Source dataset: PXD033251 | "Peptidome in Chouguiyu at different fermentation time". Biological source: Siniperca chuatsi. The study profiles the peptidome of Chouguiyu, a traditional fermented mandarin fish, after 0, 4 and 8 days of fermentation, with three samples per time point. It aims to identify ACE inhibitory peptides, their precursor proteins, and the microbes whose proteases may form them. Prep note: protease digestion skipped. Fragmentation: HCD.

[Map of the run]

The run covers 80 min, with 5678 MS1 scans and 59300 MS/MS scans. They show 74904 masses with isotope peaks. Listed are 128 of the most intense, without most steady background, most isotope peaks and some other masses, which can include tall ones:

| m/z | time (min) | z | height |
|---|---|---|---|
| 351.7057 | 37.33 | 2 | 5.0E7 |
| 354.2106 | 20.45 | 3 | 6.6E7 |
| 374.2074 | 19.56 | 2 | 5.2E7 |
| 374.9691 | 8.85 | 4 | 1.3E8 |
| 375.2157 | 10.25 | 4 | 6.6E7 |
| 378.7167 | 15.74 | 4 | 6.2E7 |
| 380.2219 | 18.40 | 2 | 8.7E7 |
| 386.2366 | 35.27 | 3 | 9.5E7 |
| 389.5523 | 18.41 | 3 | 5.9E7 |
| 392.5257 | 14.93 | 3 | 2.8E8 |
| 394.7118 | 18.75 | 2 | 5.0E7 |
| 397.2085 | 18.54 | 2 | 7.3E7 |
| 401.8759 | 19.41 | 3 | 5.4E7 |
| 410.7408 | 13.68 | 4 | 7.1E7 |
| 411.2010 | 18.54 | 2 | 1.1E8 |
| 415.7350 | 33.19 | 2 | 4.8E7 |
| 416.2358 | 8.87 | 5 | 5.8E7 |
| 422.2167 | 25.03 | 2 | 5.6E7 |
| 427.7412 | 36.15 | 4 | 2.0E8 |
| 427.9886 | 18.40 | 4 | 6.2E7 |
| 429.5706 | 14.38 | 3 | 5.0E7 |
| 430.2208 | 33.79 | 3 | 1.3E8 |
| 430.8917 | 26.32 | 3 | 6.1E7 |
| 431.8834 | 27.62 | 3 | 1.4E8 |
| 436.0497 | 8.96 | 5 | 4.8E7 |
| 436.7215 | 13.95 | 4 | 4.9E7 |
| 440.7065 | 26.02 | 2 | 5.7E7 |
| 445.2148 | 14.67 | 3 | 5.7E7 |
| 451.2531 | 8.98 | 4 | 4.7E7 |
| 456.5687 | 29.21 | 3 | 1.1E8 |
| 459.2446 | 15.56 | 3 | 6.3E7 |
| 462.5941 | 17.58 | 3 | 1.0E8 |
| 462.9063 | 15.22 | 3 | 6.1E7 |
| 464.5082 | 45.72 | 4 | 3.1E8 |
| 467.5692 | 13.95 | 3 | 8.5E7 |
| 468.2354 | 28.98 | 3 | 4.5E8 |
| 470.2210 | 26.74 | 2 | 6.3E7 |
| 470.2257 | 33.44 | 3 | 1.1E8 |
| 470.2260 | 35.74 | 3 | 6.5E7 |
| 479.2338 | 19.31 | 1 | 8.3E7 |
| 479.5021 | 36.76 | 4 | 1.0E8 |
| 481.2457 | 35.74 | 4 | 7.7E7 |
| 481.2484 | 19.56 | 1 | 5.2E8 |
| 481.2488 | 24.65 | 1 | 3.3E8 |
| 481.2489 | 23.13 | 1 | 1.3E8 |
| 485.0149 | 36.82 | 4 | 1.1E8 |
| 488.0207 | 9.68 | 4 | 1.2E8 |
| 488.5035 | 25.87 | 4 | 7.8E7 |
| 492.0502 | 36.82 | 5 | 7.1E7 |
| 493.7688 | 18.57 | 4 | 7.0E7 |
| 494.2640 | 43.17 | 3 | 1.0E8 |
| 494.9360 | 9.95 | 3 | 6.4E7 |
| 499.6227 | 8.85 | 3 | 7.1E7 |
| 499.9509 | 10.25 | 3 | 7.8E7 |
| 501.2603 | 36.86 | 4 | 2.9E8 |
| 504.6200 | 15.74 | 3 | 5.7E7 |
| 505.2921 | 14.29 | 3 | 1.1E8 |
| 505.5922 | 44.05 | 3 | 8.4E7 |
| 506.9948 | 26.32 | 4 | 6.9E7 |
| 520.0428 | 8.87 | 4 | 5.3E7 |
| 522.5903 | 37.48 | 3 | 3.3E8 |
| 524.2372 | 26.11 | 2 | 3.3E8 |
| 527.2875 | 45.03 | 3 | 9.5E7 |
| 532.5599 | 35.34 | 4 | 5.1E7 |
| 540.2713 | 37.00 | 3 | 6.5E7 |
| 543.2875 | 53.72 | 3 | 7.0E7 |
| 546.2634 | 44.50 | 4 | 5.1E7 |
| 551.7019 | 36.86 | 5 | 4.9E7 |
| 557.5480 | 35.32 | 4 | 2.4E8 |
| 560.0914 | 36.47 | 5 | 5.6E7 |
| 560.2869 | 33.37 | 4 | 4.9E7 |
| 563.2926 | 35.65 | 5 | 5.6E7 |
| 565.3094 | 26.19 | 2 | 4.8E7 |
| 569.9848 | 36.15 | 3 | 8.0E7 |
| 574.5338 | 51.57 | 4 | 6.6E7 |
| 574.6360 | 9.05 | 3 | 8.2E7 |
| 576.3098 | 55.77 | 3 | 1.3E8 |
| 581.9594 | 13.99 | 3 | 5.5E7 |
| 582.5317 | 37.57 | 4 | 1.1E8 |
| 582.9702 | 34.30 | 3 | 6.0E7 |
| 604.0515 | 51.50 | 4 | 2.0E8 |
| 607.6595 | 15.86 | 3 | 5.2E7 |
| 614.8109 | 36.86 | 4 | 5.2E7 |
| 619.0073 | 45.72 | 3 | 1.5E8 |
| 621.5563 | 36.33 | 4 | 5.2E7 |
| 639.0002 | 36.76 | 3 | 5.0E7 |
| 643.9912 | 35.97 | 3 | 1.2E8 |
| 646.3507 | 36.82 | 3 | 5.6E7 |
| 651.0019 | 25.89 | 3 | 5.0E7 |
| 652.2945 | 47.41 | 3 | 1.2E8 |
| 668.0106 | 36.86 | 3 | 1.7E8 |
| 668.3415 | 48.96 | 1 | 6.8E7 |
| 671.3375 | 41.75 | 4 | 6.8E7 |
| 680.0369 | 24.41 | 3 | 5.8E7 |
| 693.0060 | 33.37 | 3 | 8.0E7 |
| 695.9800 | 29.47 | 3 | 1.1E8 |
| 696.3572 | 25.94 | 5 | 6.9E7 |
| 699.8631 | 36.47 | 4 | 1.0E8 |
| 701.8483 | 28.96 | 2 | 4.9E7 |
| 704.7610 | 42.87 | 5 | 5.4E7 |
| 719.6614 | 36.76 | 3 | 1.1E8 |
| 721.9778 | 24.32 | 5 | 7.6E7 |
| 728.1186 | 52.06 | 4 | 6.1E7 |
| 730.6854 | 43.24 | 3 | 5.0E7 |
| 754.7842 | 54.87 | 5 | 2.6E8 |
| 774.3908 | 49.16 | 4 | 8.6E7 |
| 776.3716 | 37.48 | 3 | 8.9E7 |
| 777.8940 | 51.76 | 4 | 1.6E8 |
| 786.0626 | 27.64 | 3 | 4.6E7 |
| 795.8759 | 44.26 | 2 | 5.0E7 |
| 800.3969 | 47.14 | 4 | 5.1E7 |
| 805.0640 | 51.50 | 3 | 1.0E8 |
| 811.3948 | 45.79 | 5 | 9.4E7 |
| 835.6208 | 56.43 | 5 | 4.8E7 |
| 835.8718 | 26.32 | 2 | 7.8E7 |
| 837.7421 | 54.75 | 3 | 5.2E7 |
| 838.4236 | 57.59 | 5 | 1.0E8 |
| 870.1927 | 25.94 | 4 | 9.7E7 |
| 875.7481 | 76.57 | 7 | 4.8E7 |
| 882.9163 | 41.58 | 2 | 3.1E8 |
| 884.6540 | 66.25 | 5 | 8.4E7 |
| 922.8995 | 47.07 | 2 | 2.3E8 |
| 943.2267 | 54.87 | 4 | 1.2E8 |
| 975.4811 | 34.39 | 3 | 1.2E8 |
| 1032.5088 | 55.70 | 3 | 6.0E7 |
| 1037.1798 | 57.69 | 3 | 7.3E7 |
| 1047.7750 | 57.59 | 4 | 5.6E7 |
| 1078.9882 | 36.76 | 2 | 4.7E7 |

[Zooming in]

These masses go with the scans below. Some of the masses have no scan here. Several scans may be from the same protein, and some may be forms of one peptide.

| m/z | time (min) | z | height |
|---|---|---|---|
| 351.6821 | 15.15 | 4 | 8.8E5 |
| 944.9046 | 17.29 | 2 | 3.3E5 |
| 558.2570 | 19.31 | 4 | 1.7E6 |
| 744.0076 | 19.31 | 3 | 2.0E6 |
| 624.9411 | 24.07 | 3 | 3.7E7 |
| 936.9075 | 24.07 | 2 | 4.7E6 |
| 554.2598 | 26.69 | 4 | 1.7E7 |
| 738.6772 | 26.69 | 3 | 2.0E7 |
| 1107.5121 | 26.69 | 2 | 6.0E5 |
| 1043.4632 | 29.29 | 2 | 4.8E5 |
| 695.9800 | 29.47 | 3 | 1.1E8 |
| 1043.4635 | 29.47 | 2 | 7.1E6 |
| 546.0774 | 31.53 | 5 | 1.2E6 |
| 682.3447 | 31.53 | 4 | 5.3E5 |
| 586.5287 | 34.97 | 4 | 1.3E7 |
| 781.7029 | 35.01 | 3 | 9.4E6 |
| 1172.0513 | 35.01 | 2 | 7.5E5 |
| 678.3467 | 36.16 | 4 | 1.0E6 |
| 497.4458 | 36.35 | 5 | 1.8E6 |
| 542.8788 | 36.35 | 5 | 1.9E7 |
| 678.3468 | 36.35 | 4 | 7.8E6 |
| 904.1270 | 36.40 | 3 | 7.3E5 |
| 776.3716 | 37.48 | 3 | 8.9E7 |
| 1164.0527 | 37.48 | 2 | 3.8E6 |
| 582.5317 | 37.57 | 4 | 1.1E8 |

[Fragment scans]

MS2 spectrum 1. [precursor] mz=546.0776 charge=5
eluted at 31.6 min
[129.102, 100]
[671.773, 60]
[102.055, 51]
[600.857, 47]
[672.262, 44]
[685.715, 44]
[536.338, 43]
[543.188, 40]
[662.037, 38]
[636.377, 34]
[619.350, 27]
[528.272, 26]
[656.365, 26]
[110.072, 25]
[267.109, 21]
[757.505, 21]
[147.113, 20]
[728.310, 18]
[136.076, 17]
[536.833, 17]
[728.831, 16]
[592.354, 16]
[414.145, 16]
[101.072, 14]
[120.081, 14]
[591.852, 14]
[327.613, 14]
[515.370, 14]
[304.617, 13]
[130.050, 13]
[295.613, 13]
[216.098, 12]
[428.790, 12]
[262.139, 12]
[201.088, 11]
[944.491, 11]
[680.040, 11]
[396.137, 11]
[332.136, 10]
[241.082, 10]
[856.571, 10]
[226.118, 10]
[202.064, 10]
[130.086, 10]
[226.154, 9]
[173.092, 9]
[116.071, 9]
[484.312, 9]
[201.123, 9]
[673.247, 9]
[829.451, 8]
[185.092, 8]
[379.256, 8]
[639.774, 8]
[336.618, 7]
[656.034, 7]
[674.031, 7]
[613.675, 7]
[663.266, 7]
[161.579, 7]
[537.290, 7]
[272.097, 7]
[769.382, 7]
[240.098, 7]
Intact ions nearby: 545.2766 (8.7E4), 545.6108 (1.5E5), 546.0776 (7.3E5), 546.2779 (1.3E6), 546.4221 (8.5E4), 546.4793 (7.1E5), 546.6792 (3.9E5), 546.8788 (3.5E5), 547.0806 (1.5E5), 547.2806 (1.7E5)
Suggested sequence: HEM[Oxidation]EEAQERADIAESQVNKLRVK - 0.99
Assigned peaks: 129.102 (y1-H2O), 671.773 (b11²⁺), 102.055 (Imm-E), 600.857 (y10²⁺), 685.715 (y18³⁺), 536.338 (y9²⁺), 543.188 (b4), 662.037 (y17³⁺), 636.377 (y11²⁺), 619.350 (y16³⁺), 110.072 (Imm-H), 267.109 (b2), 757.505 (y6), 147.113 (y1), 728.310 (b12²⁺), 592.354 (y10-H2O²⁺+i), 414.145 (b3), 101.072 (Imm-Q), 591.852 (y10-H2O²⁺), 327.613 (b5-H2O²⁺), 515.370 (y4), 216.098 (internal SQ), 428.790 (y7²⁺), 201.088 (internal EA), 396.137 (b3-H2O), 856.571 (y7), 130.086 (y1-NH3), 173.092 (internal EA-CO), 379.256 (y6²⁺), 336.618 (b5²⁺), 272.097 (b4²⁺)

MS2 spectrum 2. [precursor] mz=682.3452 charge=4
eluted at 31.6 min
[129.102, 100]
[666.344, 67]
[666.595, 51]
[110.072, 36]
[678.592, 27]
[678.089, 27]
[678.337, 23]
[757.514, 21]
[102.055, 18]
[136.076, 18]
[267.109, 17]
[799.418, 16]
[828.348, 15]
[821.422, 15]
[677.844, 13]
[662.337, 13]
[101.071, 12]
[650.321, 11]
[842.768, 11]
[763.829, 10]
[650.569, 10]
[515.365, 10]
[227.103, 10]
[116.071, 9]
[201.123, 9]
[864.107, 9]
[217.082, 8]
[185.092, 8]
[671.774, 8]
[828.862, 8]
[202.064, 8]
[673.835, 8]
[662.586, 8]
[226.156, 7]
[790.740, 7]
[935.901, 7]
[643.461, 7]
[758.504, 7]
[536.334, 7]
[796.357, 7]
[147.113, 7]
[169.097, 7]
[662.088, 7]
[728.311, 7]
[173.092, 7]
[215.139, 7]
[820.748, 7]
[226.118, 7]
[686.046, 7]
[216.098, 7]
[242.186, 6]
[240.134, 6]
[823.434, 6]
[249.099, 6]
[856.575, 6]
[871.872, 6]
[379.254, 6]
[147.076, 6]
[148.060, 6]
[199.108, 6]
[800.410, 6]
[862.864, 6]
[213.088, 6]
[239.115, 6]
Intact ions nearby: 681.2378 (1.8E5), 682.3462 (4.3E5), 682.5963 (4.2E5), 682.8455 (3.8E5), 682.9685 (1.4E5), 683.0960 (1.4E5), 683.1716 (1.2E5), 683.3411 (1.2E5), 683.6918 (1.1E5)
The same neutral mass as scan 1, at another charge and at about the same time. Recurring here: scan 1's b11²⁺, b12²⁺, y1, y4, y6, y6²⁺, y7 and y9²⁺.
Suggested sequence: HEM[Oxidation]EEAQERADIAESQVNKLRVK - 0.99
Assigned peaks: 129.102 (y1-H2O), 666.344 (p-CH4SO⁴⁺), 666.595 (p-CH4SO⁴⁺+i), 110.072 (Imm-H), 678.592 (p-NH3⁴⁺+2i), 678.089 (p-NH3⁴⁺), 678.337 (p-NH3⁴⁺+i), 757.514 (y6), 102.055 (Imm-E), 267.109 (b2), 828.348 (b14²⁺), 677.844 (p-H2O⁴⁺), 101.071 (Imm-Q), 763.829 (b13²⁺), 515.365 (y4), 671.774 (b11²⁺), 935.901 (b16²⁺), 643.461 (y5), 536.334 (y9²⁺), 147.113 (y1), 728.311 (b12²⁺), 820.748 (y21³⁺), 249.099 (b2-H2O), 856.575 (y7), 871.872 (b15²⁺), 379.254 (y6²⁺), 862.864 (b15-H2O²⁺), 239.115 (a2)

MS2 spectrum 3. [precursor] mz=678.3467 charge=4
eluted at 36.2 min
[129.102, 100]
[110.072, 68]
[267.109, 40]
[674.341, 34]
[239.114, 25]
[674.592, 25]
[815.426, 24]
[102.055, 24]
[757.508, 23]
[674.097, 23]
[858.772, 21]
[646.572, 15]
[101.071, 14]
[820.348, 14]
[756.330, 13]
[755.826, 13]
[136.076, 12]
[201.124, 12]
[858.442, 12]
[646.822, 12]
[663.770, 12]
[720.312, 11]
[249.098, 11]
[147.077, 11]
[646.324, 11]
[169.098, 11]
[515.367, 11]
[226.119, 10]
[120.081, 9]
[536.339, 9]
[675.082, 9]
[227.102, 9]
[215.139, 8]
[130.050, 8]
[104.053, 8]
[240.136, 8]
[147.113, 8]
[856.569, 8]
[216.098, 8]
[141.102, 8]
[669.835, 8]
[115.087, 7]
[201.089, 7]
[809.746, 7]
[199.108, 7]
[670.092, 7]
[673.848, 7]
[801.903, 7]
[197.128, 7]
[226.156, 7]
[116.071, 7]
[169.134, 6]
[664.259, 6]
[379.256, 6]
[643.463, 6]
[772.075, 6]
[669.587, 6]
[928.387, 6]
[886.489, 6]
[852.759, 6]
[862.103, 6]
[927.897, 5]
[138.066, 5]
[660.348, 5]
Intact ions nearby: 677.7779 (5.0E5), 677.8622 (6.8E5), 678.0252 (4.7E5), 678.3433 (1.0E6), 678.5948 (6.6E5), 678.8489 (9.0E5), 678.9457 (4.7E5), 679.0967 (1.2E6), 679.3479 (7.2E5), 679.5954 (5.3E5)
Relative to scan 1, the neutral mass is about 15.99 Da lighter. Shared peaks include scan 1's b2, y1, y4, y6, y6²⁺, y7 and y9²⁺. Shifted by that mass, divided by the ion's charge: that scan's b11²⁺ to 663.770, b12²⁺ to 720.312.
Suggested sequence: HEMEEAQERADIAESQVNKLRVK - 0.99
Assigned peaks: 129.102 (y1-H2O), 110.072 (Imm-H), 267.109 (b2), 239.114 (a2), 815.426 (y21³⁺), 102.055 (Imm-E), 757.508 (y6), 674.097 (p-NH3⁴⁺), 858.772 (y22³⁺+i), 101.071 (Imm-Q), 820.348 (b14²⁺), 756.330 (b13²⁺+i), 755.826 (b13²⁺), 858.442 (y22³⁺), 663.770 (b11²⁺), 720.312 (b12²⁺), 249.098 (b2-H2O), 515.367 (y4), 536.339 (y9²⁺), 104.053 (Imm-M), 147.113 (y1), 856.569 (y7), 673.848 (p-H2O⁴⁺), 379.256 (y6²⁺), 643.463 (y5), 927.897 (b16²⁺)

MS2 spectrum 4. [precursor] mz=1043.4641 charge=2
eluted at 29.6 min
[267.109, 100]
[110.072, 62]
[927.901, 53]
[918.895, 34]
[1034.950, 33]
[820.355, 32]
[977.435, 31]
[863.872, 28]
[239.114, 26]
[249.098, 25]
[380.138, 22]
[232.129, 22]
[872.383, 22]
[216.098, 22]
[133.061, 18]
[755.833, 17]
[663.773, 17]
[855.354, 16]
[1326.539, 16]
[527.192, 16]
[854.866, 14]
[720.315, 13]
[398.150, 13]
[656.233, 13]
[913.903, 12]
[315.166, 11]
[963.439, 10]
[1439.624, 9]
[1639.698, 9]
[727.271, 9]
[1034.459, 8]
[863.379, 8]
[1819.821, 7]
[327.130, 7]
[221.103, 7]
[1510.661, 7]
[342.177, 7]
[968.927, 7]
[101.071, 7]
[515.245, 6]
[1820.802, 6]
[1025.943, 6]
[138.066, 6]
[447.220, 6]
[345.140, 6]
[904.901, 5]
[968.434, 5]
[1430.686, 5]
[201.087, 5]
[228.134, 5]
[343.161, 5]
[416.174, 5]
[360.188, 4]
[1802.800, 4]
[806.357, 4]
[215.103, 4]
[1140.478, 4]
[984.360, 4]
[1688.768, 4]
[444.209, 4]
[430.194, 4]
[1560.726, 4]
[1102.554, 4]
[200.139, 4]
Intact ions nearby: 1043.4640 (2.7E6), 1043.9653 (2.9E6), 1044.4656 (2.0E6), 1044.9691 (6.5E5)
Relative to scan 3, the neutral mass is about 624.44 Da lighter. The peaks in common include scan 3's b2, b11²⁺, b12²⁺, b13²⁺, b14²⁺ and b16²⁺. Shifted by that mass: that scan's y6 to 133.061 (y1 here), y7 to 232.129 (y2 here).
Suggested sequence: HEMEEAQERADIAESQVN - 0.99
Assigned peaks: 267.109 (b2), 110.072 (Imm-H), 927.901 (b16²⁺), 918.895 (b16-H2O²⁺), 1034.950 (p-NH3²⁺), 820.355 (b14²⁺), 977.435 (b17²⁺), 863.872 (b15²⁺), 239.114 (a2), 249.098 (b2-H2O), 380.138 (b3-H2O), 232.129 (y2), 216.098 (internal SQ), 133.061 (y1), 755.833 (b13²⁺), 663.773 (b11²⁺), 855.354 (b15-NH3²⁺), 1326.539 (b11), 527.192 (b4), 854.866 (b15-H2O²⁺), 720.315 (b12²⁺), 398.150 (b3), 656.233 (b5), 315.166 (internal SQV), 1439.624 (b12), 1639.698 (b14), 727.271 (b6), 1034.459 (p-H2O²⁺), 1819.821 (y16), 327.130 (internal ESQ-H2O), 1510.661 (b13), 342.177 (y3-H2O), 968.927 (b17-NH3²⁺), 101.071 (Imm-Q), 447.220 (y4), 345.140 (internal ESQ), 968.434 (b17-H2O²⁺), 1430.686 (y13), 201.087 (internal EA), 228.134 (internal QV), 343.161 (y3-NH3), 360.188 (y3), 1802.800 (y16-NH3), 215.103 (y2-NH3), 1140.478 (b9), 1688.768 (y15), 444.209 (internal ESQV), 430.194 (y4-NH3), 1102.554 (y10), 200.139 (internal QV-CO)

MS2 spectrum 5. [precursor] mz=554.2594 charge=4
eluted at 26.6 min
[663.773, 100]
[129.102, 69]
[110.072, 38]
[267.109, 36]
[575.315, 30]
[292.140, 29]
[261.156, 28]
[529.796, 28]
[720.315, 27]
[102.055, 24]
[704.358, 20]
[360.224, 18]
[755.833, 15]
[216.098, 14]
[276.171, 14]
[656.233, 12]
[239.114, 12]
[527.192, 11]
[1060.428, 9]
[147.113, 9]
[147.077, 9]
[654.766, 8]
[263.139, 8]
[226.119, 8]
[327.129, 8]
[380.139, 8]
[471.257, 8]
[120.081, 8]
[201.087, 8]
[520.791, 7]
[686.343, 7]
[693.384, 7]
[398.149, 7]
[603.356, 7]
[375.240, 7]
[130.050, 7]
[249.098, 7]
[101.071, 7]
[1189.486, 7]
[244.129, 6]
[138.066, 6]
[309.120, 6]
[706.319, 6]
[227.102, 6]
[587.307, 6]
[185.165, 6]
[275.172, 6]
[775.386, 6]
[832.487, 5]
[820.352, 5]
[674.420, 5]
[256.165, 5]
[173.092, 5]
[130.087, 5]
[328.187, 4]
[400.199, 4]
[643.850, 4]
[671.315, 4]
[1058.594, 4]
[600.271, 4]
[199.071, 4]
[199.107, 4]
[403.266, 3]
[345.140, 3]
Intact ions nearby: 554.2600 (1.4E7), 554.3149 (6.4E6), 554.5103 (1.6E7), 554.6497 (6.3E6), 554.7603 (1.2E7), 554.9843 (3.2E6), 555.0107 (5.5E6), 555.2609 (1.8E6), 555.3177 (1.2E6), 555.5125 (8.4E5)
Compared with scan 4, this peptide measures about 128.09 Da heavier. The peaks in common include that scan's b2, b3, b4, b5, b11²⁺, b12²⁺, b13²⁺ and b14²⁺. Moved by the same mass: that scan's y1 to 261.156 (y2 here), y2 to 360.224 (y3 here), y4 to 575.315 (y5 here).
Suggested sequence: HEMEEAQERADIAESQVNK - 0.99
Assigned peaks: 663.773 (b11²⁺), 129.102 (y1-H2O), 110.072 (Imm-H), 267.109 (b2), 575.315 (y5), 261.156 (y2), 720.315 (b12²⁺), 102.055 (Imm-E), 704.358 (y6), 360.224 (y3), 755.833 (b13²⁺), 216.098 (internal SQ), 656.233 (b5), 239.114 (a2), 527.192 (b4), 147.113 (y1), 654.766 (b11-H2O²⁺), 327.129 (internal ESQ-H2O), 380.139 (b3-H2O), 471.257 (y4-NH3), 201.087 (internal EA), 686.343 (y6-H2O), 398.149 (b3), 249.098 (b2-H2O), 101.071 (Imm-Q), 244.129 (y2-NH3), 820.352 (b14²⁺), 173.092 (internal EA-CO), 130.087 (y1-NH3), 345.140 (internal ESQ)

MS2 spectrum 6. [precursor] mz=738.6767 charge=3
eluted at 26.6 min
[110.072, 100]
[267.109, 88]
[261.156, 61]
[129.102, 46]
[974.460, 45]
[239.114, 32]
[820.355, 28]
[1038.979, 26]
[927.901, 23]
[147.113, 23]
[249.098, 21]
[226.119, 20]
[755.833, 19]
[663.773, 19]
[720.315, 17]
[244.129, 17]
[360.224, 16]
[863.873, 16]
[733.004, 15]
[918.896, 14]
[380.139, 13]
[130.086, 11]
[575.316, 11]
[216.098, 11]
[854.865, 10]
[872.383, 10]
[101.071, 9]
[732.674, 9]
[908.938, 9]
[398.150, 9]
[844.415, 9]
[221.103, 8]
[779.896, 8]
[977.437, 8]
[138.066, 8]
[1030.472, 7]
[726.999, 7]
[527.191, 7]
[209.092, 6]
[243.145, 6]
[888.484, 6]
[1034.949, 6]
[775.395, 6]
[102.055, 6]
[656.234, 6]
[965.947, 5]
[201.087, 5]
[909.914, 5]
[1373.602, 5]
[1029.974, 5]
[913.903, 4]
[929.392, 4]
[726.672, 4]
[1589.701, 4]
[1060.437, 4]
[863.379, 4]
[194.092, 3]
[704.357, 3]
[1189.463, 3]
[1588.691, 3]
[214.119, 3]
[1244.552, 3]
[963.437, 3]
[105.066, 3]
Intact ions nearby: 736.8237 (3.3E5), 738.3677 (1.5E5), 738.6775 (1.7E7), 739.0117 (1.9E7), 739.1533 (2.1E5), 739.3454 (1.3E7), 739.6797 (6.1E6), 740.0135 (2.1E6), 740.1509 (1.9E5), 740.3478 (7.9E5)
Same neutral mass as scan 5, at another charge and at about the same time. The peaks in common include scan 5's b12²⁺, b13²⁺, b14²⁺, y1, y2, y3, y5 and y6.
Suggested sequence: HEMEEAQERADIAESQVNK - 0.99
Assigned peaks: 110.072 (Imm-H), 267.109 (b2), 261.156 (y2), 129.102 (y1-H2O), 974.460 (y17²⁺), 239.114 (a2), 820.355 (b14²⁺), 1038.979 (y18²⁺), 927.901 (b16²⁺), 147.113 (y1), 249.098 (b2-H2O), 755.833 (b13²⁺), 663.773 (b11²⁺), 720.315 (b12²⁺), 244.129 (y2-NH3), 360.224 (y3), 863.873 (b15²⁺), 733.004 (p-NH3³⁺), 918.896 (b16-H2O²⁺), 380.139 (b3-H2O), 130.086 (y1-NH3), 575.316 (y5), 216.098 (internal SQ), 854.865 (b15-H2O²⁺), 101.071 (Imm-Q), 732.674 (p-H2O³⁺), 908.938 (y16²⁺), 398.150 (b3), 844.415 (y15²⁺), 779.896 (y14²⁺), 977.437 (b17²⁺), 1030.472 (y18-NH3²⁺), 527.191 (b4), 243.145 (y2-H2O), 888.484 (y8), 775.395 (y7), 102.055 (Imm-E), 656.234 (b5), 965.947 (y17-NH3²⁺), 201.087 (internal EA), 1029.974 (y18-H2O²⁺), 704.357 (y6), 214.119 (internal VN)

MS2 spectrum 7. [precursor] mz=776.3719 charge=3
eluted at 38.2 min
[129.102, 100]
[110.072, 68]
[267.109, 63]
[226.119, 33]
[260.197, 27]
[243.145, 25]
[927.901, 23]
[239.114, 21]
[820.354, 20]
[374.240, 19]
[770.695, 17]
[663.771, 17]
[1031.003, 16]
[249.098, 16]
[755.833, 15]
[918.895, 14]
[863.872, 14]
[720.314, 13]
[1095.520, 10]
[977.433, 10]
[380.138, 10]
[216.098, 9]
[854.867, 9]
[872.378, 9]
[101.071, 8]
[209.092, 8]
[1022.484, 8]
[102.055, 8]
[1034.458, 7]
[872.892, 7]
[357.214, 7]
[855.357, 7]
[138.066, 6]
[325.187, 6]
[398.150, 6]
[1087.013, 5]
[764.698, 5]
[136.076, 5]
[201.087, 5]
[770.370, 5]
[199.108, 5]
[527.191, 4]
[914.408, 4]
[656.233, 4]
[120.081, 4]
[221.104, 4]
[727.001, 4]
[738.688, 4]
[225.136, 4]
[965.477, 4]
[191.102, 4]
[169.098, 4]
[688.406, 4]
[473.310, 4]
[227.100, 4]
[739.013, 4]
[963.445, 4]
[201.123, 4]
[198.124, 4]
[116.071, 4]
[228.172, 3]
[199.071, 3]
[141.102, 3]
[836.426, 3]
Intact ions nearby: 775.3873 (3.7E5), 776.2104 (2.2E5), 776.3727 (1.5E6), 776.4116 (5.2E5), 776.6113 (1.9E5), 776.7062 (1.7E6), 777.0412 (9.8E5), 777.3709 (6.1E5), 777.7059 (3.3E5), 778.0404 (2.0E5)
Compared with scan 5, the neutral mass is about 113.09 Da heavier. Recurring here: scan 5's b2, b3, b4, b5, b11²⁺, b12²⁺, b13²⁺ and b14²⁺. Moved by the same mass: that scan's y1 to 260.197 (y2 here), y2 to 374.240 (y3 here), y3 to 473.310 (y4 here), y5 to 688.406 (y6 here).
Suggested sequence: HEMEEAQERADIAESQVNKL - 0.99
Assigned peaks: 110.072 (Imm-H), 267.109 (b2), 260.197 (y2), 243.145 (internal NK), 927.901 (b16²⁺), 239.114 (a2), 820.354 (b14²⁺), 374.240 (y3), 770.695 (p-NH3³⁺), 663.771 (b11²⁺), 1031.003 (y18²⁺), 249.098 (b2-H2O), 755.833 (b13²⁺), 918.895 (b16-H2O²⁺), 863.872 (b15²⁺), 720.314 (b12²⁺), 1095.520 (y19²⁺), 977.433 (b17²⁺), 380.138 (b3-H2O), 216.098 (internal SQ), 854.867 (b15-H2O²⁺), 101.071 (Imm-Q), 1022.484 (y18-NH3²⁺), 102.055 (Imm-E), 1034.458 (b18²⁺), 357.214 (y3-NH3), 855.357 (b15-NH3²⁺), 398.150 (b3), 1087.013 (y19-NH3²⁺), 201.087 (internal EA), 770.370 (p-H2O³⁺), 527.191 (b4), 656.233 (b5), 965.477 (y17²⁺), 688.406 (y6), 473.310 (y4)

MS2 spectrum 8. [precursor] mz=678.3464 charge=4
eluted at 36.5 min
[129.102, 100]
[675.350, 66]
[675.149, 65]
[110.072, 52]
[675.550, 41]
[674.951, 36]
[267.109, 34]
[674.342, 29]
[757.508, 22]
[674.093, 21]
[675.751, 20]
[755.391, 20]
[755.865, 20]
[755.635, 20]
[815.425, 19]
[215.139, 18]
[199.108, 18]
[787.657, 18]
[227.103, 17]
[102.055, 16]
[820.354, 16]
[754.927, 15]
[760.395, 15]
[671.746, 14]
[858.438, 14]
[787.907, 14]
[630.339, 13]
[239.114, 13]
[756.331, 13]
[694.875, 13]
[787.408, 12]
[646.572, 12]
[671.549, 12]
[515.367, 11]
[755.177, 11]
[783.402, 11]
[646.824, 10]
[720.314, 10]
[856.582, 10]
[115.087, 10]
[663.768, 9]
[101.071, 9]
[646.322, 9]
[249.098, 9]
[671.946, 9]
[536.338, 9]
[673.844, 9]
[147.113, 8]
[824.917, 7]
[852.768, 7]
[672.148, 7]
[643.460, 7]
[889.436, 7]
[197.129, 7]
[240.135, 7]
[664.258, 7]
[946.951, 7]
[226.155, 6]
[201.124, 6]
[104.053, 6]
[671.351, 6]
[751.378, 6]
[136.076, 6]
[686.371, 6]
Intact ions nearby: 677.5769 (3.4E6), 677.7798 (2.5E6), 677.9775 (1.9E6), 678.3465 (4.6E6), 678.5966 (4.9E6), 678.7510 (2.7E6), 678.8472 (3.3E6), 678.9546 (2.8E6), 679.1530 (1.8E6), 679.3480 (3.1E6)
Same precursor as scan 3 and at about the same time. Recurring here: scan 3's b14²⁺, y1, y4, y5, y6, y9²⁺, y21³⁺ and y22³⁺.
Suggested sequence: HEMEEAQERADIAESQVNKLRVK - 0.90
Assigned peaks: 129.102 (y1-H2O), 110.072 (Imm-H), 267.109 (b2), 674.342 (p-NH3⁴⁺+i), 757.508 (y6), 674.093 (p-NH3⁴⁺), 815.425 (y21³⁺), 102.055 (Imm-E), 820.354 (b14²⁺), 858.438 (y22³⁺), 239.114 (a2), 515.367 (y4), 720.314 (b12²⁺), 663.768 (b11²⁺), 101.071 (Imm-Q), 249.098 (b2-H2O), 536.338 (y9²⁺), 673.844 (p-H2O⁴⁺), 147.113 (y1), 643.460 (y5), 104.053 (Imm-M)

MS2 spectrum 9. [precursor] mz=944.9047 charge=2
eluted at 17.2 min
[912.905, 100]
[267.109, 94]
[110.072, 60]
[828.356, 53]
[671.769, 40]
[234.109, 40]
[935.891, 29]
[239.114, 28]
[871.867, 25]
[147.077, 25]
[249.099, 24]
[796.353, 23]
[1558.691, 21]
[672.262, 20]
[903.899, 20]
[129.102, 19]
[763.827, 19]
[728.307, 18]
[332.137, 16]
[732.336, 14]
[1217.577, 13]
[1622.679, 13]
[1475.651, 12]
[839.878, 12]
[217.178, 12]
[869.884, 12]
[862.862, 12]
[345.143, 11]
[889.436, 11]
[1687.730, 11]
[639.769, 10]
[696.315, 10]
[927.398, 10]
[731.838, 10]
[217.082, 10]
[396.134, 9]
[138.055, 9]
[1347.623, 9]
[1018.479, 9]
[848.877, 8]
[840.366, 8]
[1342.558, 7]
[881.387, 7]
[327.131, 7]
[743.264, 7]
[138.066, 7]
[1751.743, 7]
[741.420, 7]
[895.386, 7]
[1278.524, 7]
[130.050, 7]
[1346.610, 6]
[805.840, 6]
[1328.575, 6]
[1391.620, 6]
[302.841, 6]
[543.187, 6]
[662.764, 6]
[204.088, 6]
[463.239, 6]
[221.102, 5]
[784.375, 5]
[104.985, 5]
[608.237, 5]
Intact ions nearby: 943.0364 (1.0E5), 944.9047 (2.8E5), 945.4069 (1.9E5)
Against scan 1, this peptide measures about 837.56 Da lighter. Shared peaks include that scan's b2, b4, b11²⁺ and b12²⁺.
Suggested sequence: HEM[Oxidation]EEAQERADIAESQ - 0.99
Assigned peaks: 912.905 (p-CH4SO²⁺), 267.109 (b2), 110.072 (Imm-H), 828.356 (b14²⁺), 671.769 (b11²⁺), 234.109 (y2), 935.891 (p-H2O²⁺), 239.114 (a2), 871.867 (b15²⁺), 147.077 (y1), 249.099 (b2-H2O), 1558.691 (y14-CH4SO), 763.827 (b13²⁺), 728.307 (b12²⁺), 1217.577 (y11), 1622.679 (y14), 1475.651 (y13), 862.862 (b15-H2O²⁺), 345.143 (y3-H2O), 889.436 (y8), 1687.730 (y15-CH4SO), 217.082 (y2-NH3), 396.134 (b3-H2O), 1347.623 (y12+i), 1018.479 (y9), 743.264 (b6), 1751.743 (y15), 130.050 (y1-NH3), 1346.610 (y12), 1391.620 (b12-CH4SO), 543.187 (b4), 662.764 (b11-H2O²⁺)

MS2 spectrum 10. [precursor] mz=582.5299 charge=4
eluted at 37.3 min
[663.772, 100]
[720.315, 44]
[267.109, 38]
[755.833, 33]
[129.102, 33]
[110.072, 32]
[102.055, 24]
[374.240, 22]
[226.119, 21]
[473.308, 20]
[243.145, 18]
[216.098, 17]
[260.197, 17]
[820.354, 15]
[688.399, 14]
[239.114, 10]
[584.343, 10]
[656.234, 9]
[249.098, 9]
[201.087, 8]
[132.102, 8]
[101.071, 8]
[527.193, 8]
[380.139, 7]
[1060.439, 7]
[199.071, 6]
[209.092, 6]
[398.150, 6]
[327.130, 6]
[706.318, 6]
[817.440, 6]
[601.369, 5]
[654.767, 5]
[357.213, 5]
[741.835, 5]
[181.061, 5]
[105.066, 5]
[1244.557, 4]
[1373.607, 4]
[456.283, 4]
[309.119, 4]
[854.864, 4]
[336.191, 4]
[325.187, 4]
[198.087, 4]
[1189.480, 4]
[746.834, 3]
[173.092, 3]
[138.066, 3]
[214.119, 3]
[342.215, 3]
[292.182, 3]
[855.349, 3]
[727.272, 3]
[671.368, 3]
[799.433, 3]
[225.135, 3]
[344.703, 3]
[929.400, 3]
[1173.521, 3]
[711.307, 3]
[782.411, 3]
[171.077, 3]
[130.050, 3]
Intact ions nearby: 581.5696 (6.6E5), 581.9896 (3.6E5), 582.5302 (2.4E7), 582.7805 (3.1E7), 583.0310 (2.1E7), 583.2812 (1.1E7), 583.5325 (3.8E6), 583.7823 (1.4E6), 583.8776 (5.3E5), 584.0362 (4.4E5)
The same neutral mass as scan 7, in a different charge state. Shared peaks include scan 7's b11²⁺, b12²⁺, b13²⁺, b14²⁺, y2, y3, y4 and y6.
Suggested sequence: HEMEEAQERADIAESQVNKL - 0.99
Assigned peaks: 663.772 (b11²⁺), 720.315 (b12²⁺), 267.109 (b2), 755.833 (b13²⁺), 110.072 (Imm-H), 102.055 (Imm-E), 374.240 (y3), 473.308 (y4), 243.145 (internal NK), 216.098 (internal SQ), 260.197 (y2), 820.354 (b14²⁺), 688.399 (y6), 239.114 (a2), 584.343 (y5-NH3), 656.234 (b5), 249.098 (b2-H2O), 201.087 (internal EA), 132.102 (y1), 101.071 (Imm-Q), 527.193 (b4), 380.139 (b3-H2O), 398.150 (b3), 817.440 (y7), 601.369 (y5), 654.767 (b11-H2O²⁺), 357.213 (y3-NH3), 456.283 (y4-NH3), 854.864 (b15-H2O²⁺), 336.191 (y6-NH3²⁺), 198.087 (internal SQ-H2O), 746.834 (b13-H2O²⁺), 173.092 (internal EA-CO), 214.119 (internal VN), 342.215 (internal VNK), 727.272 (b6), 671.368 (y6-NH3), 799.433 (y7-H2O), 344.703 (y6²⁺), 711.307 (b12-H2O²⁺)

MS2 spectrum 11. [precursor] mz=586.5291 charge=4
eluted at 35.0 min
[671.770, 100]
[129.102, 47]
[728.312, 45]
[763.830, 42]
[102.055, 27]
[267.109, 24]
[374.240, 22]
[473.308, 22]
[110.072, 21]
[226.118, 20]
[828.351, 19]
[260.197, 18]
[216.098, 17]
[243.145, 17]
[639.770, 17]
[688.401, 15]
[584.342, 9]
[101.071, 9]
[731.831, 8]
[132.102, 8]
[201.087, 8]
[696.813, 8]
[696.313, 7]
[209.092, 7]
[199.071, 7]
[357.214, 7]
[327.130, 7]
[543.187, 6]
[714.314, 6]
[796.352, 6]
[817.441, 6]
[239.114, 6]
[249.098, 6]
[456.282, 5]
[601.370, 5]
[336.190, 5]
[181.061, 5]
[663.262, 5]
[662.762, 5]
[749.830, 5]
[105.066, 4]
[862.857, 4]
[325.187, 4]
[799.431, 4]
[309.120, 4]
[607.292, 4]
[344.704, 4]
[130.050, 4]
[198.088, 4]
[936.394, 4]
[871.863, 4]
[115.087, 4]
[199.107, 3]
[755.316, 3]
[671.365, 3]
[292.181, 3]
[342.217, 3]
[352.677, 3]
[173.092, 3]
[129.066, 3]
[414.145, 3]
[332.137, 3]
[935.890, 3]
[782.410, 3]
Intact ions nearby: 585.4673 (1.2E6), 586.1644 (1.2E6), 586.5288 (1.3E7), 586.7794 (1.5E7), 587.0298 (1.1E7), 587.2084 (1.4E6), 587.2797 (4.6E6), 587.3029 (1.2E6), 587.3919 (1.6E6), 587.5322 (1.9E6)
Against scan 7, this peptide measures about 15.99 Da heavier. Shared peaks include that scan's b2, y2, y3, y4 and y6. Shifted by that mass, divided by the ion's charge: that scan's b3 to 414.145, b4 to 543.187, b11²⁺ to 671.770, b12²⁺ to 728.312, b13²⁺ to 763.830.
Suggested sequence: HEM[Oxidation]EEAQERADIAESQVNKL - 0.99
Assigned peaks: 671.770 (b11²⁺), 728.312 (b12²⁺), 763.830 (b13²⁺), 102.055 (Imm-E), 267.109 (b2), 374.240 (y3), 473.308 (y4), 110.072 (Imm-H), 828.351 (b14²⁺), 260.197 (y2), 216.098 (internal SQ), 243.145 (internal NK), 688.401 (y6), 584.342 (y5-NH3), 101.071 (Imm-Q), 132.102 (y1), 201.087 (internal EA), 357.214 (y3-NH3), 543.187 (b4), 817.441 (y7), 239.114 (a2), 249.098 (b2-H2O), 456.282 (y4-NH3), 601.370 (y5), 336.190 (y6-NH3²⁺), 663.262 (b11-NH3²⁺), 662.762 (b11-H2O²⁺), 862.857 (b15-H2O²⁺), 799.431 (y7-H2O), 344.704 (y6²⁺), 198.088 (internal SQ-H2O), 936.394 (b16²⁺+i), 871.863 (b15²⁺), 755.316 (b13-NH3²⁺), 671.365 (y6-NH3), 173.092 (internal EA-CO), 414.145 (b3), 935.890 (b16²⁺)

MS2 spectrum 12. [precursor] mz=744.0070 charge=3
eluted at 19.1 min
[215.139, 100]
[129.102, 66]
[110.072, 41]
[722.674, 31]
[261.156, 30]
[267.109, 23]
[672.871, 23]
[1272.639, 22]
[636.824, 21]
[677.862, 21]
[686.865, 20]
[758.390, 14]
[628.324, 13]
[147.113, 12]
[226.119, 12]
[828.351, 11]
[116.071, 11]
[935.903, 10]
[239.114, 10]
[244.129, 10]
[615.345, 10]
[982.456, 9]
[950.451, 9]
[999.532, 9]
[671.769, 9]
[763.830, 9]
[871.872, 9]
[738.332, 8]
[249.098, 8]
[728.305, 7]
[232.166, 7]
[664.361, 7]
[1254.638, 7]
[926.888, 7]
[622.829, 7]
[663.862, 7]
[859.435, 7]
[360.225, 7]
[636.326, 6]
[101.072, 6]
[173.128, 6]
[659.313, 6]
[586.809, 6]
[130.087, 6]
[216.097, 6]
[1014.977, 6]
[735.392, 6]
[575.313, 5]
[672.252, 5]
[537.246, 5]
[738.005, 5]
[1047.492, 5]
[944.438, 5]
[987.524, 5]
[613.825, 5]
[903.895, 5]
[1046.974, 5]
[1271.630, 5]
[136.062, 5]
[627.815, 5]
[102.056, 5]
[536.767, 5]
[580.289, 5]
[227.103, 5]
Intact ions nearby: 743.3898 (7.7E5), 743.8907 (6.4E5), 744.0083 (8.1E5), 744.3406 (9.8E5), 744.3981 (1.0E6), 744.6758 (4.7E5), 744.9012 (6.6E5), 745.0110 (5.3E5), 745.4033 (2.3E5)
Against scan 5, the neutral mass is about 15.99 Da heavier. Shared peaks include scan 5's b2, y1, y2, y3 and y5. Shifted by that mass, divided by the ion's charge: that scan's b11²⁺ to 671.769, b12²⁺ to 728.305, b13²⁺ to 763.830, b14²⁺ to 828.351.
Suggested sequence: HEM[Oxidation]EEAQERADIAESQVNK - 0.99
Assigned peaks: 129.102 (y1-H2O), 110.072 (Imm-H), 722.674 (p-CH4SO³⁺), 261.156 (y2), 267.109 (b2), 147.113 (y1), 828.351 (b14²⁺), 935.903 (b16²⁺), 239.114 (a2), 244.129 (y2-NH3), 982.456 (y17²⁺), 950.451 (y17-CH4SO²⁺), 671.769 (b11²⁺), 763.830 (b13²⁺), 871.872 (b15²⁺), 738.332 (p-NH3³⁺), 249.098 (b2-H2O), 728.305 (b12²⁺), 926.888 (b16-H2O²⁺), 360.225 (y3), 101.072 (Imm-Q), 130.087 (y1-NH3), 1014.977 (y18-CH4SO²⁺), 575.313 (y5), 738.005 (p-H2O³⁺), 1046.974 (y18²⁺), 102.056 (Imm-E)

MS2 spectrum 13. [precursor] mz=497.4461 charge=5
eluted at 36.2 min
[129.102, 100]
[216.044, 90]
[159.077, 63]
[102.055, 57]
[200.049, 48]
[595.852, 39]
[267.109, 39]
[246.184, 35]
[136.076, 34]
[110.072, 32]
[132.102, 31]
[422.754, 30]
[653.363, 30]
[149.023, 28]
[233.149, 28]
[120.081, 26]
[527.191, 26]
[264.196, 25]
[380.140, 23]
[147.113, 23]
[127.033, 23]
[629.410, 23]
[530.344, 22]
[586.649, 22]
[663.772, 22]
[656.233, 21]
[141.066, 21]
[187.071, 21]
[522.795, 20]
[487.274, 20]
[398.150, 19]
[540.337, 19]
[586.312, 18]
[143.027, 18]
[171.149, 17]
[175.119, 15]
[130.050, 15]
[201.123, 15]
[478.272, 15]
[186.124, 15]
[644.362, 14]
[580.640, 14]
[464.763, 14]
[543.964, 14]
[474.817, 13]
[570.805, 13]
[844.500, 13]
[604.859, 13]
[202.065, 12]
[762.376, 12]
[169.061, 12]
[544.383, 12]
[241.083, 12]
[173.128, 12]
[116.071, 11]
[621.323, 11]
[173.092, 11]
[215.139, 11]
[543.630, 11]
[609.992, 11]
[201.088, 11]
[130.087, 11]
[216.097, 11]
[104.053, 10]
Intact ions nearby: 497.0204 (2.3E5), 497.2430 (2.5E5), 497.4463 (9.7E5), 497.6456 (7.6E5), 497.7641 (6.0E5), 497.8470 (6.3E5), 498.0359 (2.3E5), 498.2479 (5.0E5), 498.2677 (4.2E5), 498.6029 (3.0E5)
Against scan 7, this peptide measures about 156.10 Da heavier. Shared peaks include scan 7's b2, b3, b4, b5 and b11²⁺. Shifted by that mass: scan 7's y3 to 530.344 (y4 here), y4 to 629.410 (y5 here), y6 to 844.500 (y7 here).
Suggested sequence: HEMEEAQERADIAESQVNKLR - 0.99
Assigned peaks: 102.055 (Imm-E), 267.109 (b2), 110.072 (Imm-H), 422.754 (y7²⁺), 527.191 (b4), 380.140 (b3-H2O), 629.410 (y5), 530.344 (y4), 586.649 (y15³⁺+i), 663.772 (b11²⁺), 656.233 (b5), 522.795 (y9²⁺), 487.274 (y8²⁺), 398.150 (b3), 586.312 (y15³⁺), 175.119 (y1), 478.272 (y8-H2O²⁺), 543.964 (y14³⁺+i), 844.500 (y7), 543.630 (y14³⁺), 609.992 (y16³⁺), 104.053 (Imm-M)

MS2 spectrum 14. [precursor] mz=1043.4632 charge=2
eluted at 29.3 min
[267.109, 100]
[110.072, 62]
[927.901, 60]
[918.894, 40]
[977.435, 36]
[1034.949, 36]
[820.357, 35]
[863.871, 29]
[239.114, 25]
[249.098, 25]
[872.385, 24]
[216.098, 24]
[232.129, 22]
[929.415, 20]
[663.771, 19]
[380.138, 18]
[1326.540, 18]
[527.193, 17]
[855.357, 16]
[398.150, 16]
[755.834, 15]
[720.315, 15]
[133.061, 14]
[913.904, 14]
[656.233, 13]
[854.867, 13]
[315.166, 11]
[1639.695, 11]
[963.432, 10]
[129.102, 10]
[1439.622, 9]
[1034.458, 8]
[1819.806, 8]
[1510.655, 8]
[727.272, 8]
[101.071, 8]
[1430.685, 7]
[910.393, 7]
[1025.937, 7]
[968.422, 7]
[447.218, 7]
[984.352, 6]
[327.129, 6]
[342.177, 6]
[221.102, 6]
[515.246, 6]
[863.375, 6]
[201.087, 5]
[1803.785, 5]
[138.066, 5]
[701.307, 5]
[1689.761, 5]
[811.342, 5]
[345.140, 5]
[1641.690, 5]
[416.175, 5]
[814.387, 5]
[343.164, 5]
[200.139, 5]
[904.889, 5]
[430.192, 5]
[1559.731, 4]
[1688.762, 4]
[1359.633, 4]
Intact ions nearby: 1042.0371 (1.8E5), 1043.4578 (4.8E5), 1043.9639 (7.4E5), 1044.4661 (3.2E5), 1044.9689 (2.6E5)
The same precursor as scan 4 and at about the same time. Recurring here: that scan's b16²⁺, b17²⁺, y1, y2, y4, y13, y15 and y16.
Suggested sequence: HEMEEAQERADIAESQVN - 0.99
Assigned peaks: 267.109 (b2), 110.072 (Imm-H), 927.901 (b16²⁺), 918.894 (b16-H2O²⁺), 977.435 (b17²⁺), 1034.949 (p-NH3²⁺), 820.357 (b14²⁺), 863.871 (b15²⁺), 239.114 (a2), 249.098 (b2-H2O), 216.098 (internal SQ), 232.129 (y2), 929.415 (y9-NH3), 663.771 (b11²⁺), 380.138 (b3-H2O), 1326.540 (b11), 527.193 (b4), 855.357 (b15-NH3²⁺), 398.150 (b3), 755.834 (b13²⁺), 720.315 (b12²⁺), 133.061 (y1), 656.233 (b5), 854.867 (b15-H2O²⁺), 315.166 (internal SQV), 1639.695 (b14), 1439.622 (b12), 1034.458 (p-H2O²⁺), 1819.806 (y16), 1510.655 (b13), 727.272 (b6), 101.071 (Imm-Q), 1430.685 (y13), 968.422 (b17-H2O²⁺), 447.218 (y4), 327.129 (internal ESQ-H2O), 342.177 (y3-H2O), 201.087 (internal EA), 1689.761 (y15+i), 811.342 (b14-H2O²⁺), 345.140 (internal ESQ), 416.175 (internal AESQ), 343.164 (y3-NH3), 430.192 (y4-NH3), 1559.731 (y14), 1688.762 (y15), 1359.633 (y12)

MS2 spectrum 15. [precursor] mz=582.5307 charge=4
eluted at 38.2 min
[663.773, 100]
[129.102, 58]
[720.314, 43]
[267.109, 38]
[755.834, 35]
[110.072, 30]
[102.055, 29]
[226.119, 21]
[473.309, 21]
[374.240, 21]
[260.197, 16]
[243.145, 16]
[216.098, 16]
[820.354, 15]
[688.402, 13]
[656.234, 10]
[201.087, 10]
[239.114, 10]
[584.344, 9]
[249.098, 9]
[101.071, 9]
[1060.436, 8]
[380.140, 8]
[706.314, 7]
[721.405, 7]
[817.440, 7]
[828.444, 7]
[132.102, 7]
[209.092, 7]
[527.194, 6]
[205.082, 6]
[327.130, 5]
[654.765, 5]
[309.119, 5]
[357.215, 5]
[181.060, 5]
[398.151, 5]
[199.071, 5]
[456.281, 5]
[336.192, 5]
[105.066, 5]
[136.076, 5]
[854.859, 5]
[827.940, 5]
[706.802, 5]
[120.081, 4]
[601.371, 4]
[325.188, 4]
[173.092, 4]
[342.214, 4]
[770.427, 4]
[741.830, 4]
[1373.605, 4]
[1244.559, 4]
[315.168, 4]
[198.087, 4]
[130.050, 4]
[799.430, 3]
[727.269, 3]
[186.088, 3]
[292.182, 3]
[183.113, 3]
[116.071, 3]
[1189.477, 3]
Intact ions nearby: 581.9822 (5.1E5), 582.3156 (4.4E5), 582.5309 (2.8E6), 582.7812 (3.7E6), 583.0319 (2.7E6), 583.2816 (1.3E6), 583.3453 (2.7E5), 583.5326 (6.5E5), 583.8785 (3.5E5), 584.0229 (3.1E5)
Same neutral mass as scan 7, in a different charge state and at about the same time. Shared peaks include scan 7's b11²⁺, b12²⁺, b13²⁺, b14²⁺, y2, y3, y4 and y6.
Suggested sequence: HEMEEAQERADIAESQVNKL - 0.99
Assigned peaks: 663.773 (b11²⁺), 720.314 (b12²⁺), 267.109 (b2), 755.834 (b13²⁺), 110.072 (Imm-H), 102.055 (Imm-E), 473.309 (y4), 374.240 (y3), 260.197 (y2), 243.145 (internal NK), 216.098 (internal SQ), 820.354 (b14²⁺), 688.402 (y6), 656.234 (b5), 201.087 (internal EA), 239.114 (a2), 584.344 (y5-NH3), 249.098 (b2-H2O), 101.071 (Imm-Q), 380.140 (b3-H2O), 817.440 (y7), 132.102 (y1), 527.194 (b4), 654.765 (b11-H2O²⁺), 357.215 (y3-NH3), 398.151 (b3), 456.281 (y4-NH3), 336.192 (y6-NH3²⁺), 854.859 (b15-H2O²⁺), 601.371 (y5), 173.092 (internal EA-CO), 342.214 (internal VNK), 315.168 (internal SQV), 198.087 (internal SQ-H2O), 799.430 (y7-H2O), 727.269 (b6)

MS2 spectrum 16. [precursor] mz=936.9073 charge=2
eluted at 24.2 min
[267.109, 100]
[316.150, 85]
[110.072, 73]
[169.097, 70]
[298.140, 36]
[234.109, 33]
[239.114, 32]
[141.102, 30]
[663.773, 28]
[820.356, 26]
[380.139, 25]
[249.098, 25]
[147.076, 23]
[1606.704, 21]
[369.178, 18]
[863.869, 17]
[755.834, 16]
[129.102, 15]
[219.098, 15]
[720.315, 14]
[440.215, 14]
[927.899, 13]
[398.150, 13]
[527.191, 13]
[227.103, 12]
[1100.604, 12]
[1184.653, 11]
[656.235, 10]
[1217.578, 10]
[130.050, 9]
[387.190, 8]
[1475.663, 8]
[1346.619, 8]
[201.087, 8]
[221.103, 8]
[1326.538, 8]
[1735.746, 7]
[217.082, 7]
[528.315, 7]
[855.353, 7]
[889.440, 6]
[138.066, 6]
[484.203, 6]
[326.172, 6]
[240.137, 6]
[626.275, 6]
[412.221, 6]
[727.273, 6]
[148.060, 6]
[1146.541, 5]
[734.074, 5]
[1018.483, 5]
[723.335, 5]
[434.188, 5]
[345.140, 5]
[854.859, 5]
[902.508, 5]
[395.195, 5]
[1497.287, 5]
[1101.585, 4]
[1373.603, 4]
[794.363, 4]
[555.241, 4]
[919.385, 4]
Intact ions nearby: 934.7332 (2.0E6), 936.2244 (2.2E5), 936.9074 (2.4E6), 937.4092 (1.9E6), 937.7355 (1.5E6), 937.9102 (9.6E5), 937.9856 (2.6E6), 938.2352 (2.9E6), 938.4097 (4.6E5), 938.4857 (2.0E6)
Relative to scan 9, the neutral mass is about 15.99 Da lighter. The peaks in common include scan 9's b2, y1, y2, y8, y9, y11, y12 and y13. Moved by the same mass, divided by the ion's charge: scan 9's b4 to 527.191, b6 to 727.273, b11²⁺ to 663.773, b12²⁺ to 720.315, b13²⁺ to 755.834.
Suggested sequence: HEMEEAQERADIAESQ - 0.99
Assigned peaks: 267.109 (b2), 110.072 (Imm-H), 234.109 (y2), 239.114 (a2), 663.773 (b11²⁺), 820.356 (b14²⁺), 380.139 (b3-H2O), 249.098 (b2-H2O), 147.076 (y1), 1606.704 (y14), 863.869 (b15²⁺), 755.834 (b13²⁺), 720.315 (b12²⁺), 927.899 (p-H2O²⁺), 398.150 (b3), 527.191 (b4), 656.235 (b5), 1217.578 (y11), 130.050 (y1-NH3), 1475.663 (y13), 1346.619 (y12), 201.087 (internal EA), 1326.538 (b11), 1735.746 (y15), 217.082 (y2-NH3), 855.353 (b15-NH3²⁺), 889.440 (y8), 727.273 (b6), 1146.541 (y10), 1018.483 (y9), 434.188 (y4), 345.140 (y3-H2O), 854.859 (b15-H2O²⁺)

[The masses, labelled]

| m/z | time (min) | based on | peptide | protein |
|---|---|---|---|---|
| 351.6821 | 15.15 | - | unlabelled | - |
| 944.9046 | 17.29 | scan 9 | HEM[Oxidation]EEAQERADIAESQ | Fast skeletal muscle myosin heavy chain isoform 3 (G0YU50) |
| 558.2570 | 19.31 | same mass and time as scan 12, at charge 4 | HEM[Oxidation]EEAQERADIAESQVNK | Fast skeletal muscle myosin heavy chain isoform 3 (G0YU50) |
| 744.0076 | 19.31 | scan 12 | HEM[Oxidation]EEAQERADIAESQVNK | Fast skeletal muscle myosin heavy chain isoform 3 (G0YU50) |
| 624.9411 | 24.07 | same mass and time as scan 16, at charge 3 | HEMEEAQERADIAESQ | Fast skeletal muscle myosin heavy chain isoform 3 (G0YU50) |
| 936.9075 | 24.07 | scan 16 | HEMEEAQERADIAESQ | Fast skeletal muscle myosin heavy chain isoform 3 (G0YU50) |
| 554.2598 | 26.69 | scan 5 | HEMEEAQERADIAESQVNK | Fast skeletal muscle myosin heavy chain isoform 3 (G0YU50) |
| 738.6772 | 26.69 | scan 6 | HEMEEAQERADIAESQVNK | Fast skeletal muscle myosin heavy chain isoform 3 (G0YU50) |
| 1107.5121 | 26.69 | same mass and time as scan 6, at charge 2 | HEMEEAQERADIAESQVNK | Fast skeletal muscle myosin heavy chain isoform 3 (G0YU50) |
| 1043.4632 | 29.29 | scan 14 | HEMEEAQERADIAESQVN | Fast skeletal muscle myosin heavy chain isoform 3 (G0YU50) |
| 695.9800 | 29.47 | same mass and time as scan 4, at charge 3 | HEMEEAQERADIAESQVN | Fast skeletal muscle myosin heavy chain isoform 3 (G0YU50) |
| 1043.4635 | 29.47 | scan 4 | HEMEEAQERADIAESQVN | Fast skeletal muscle myosin heavy chain isoform 3 (G0YU50) |
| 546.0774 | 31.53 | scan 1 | HEM[Oxidation]EEAQERADIAESQVNKLRVK | Fast skeletal muscle myosin heavy chain isoform 3 (G0YU50) |
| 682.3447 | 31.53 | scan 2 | HEM[Oxidation]EEAQERADIAESQVNKLRVK | Fast skeletal muscle myosin heavy chain isoform 3 (G0YU50) |
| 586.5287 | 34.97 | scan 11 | HEM[Oxidation]EEAQERADIAESQVNKL | Fast skeletal muscle myosin heavy chain isoform 3 (G0YU50) |
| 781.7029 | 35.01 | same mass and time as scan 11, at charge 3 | HEM[Oxidation]EEAQERADIAESQVNKL | Fast skeletal muscle myosin heavy chain isoform 3 (G0YU50) |
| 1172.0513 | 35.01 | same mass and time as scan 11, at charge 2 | HEM[Oxidation]EEAQERADIAESQVNKL | Fast skeletal muscle myosin heavy chain isoform 3 (G0YU50) |
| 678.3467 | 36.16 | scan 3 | HEMEEAQERADIAESQVNKLRVK | Fast skeletal muscle myosin heavy chain isoform 3 (G0YU50) |
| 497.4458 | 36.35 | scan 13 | HEMEEAQERADIAESQVNKLR | Fast skeletal muscle myosin heavy chain isoform 3 (G0YU50) |
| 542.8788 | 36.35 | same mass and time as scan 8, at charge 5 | HEMEEAQERADIAESQVNKLRVK | Fast skeletal muscle myosin heavy chain isoform 3 (G0YU50) |
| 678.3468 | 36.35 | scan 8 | HEMEEAQERADIAESQVNKLRVK | Fast skeletal muscle myosin heavy chain isoform 3 (G0YU50) |
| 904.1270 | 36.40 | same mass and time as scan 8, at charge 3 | HEMEEAQERADIAESQVNKLRVK | Fast skeletal muscle myosin heavy chain isoform 3 (G0YU50) |
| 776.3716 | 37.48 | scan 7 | HEMEEAQERADIAESQVNKL | Fast skeletal muscle myosin heavy chain isoform 3 (G0YU50) |
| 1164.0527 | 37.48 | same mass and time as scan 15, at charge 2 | HEMEEAQERADIAESQVNKL | Fast skeletal muscle myosin heavy chain isoform 3 (G0YU50) |
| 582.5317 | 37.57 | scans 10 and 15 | HEMEEAQERADIAESQVNKL | Fast skeletal muscle myosin heavy chain isoform 3 (G0YU50) |

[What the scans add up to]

- Scans 1, 2, 3, 4, 5, 6, 7, 8, 9, 10, 11, 12, 13, 14, 15 and 16: 6 peptides of Fast skeletal muscle myosin heavy chain isoform 3 (G0YU50, Siniperca chuatsi). These scans cover residues 1904-1926 of its 1937 residues.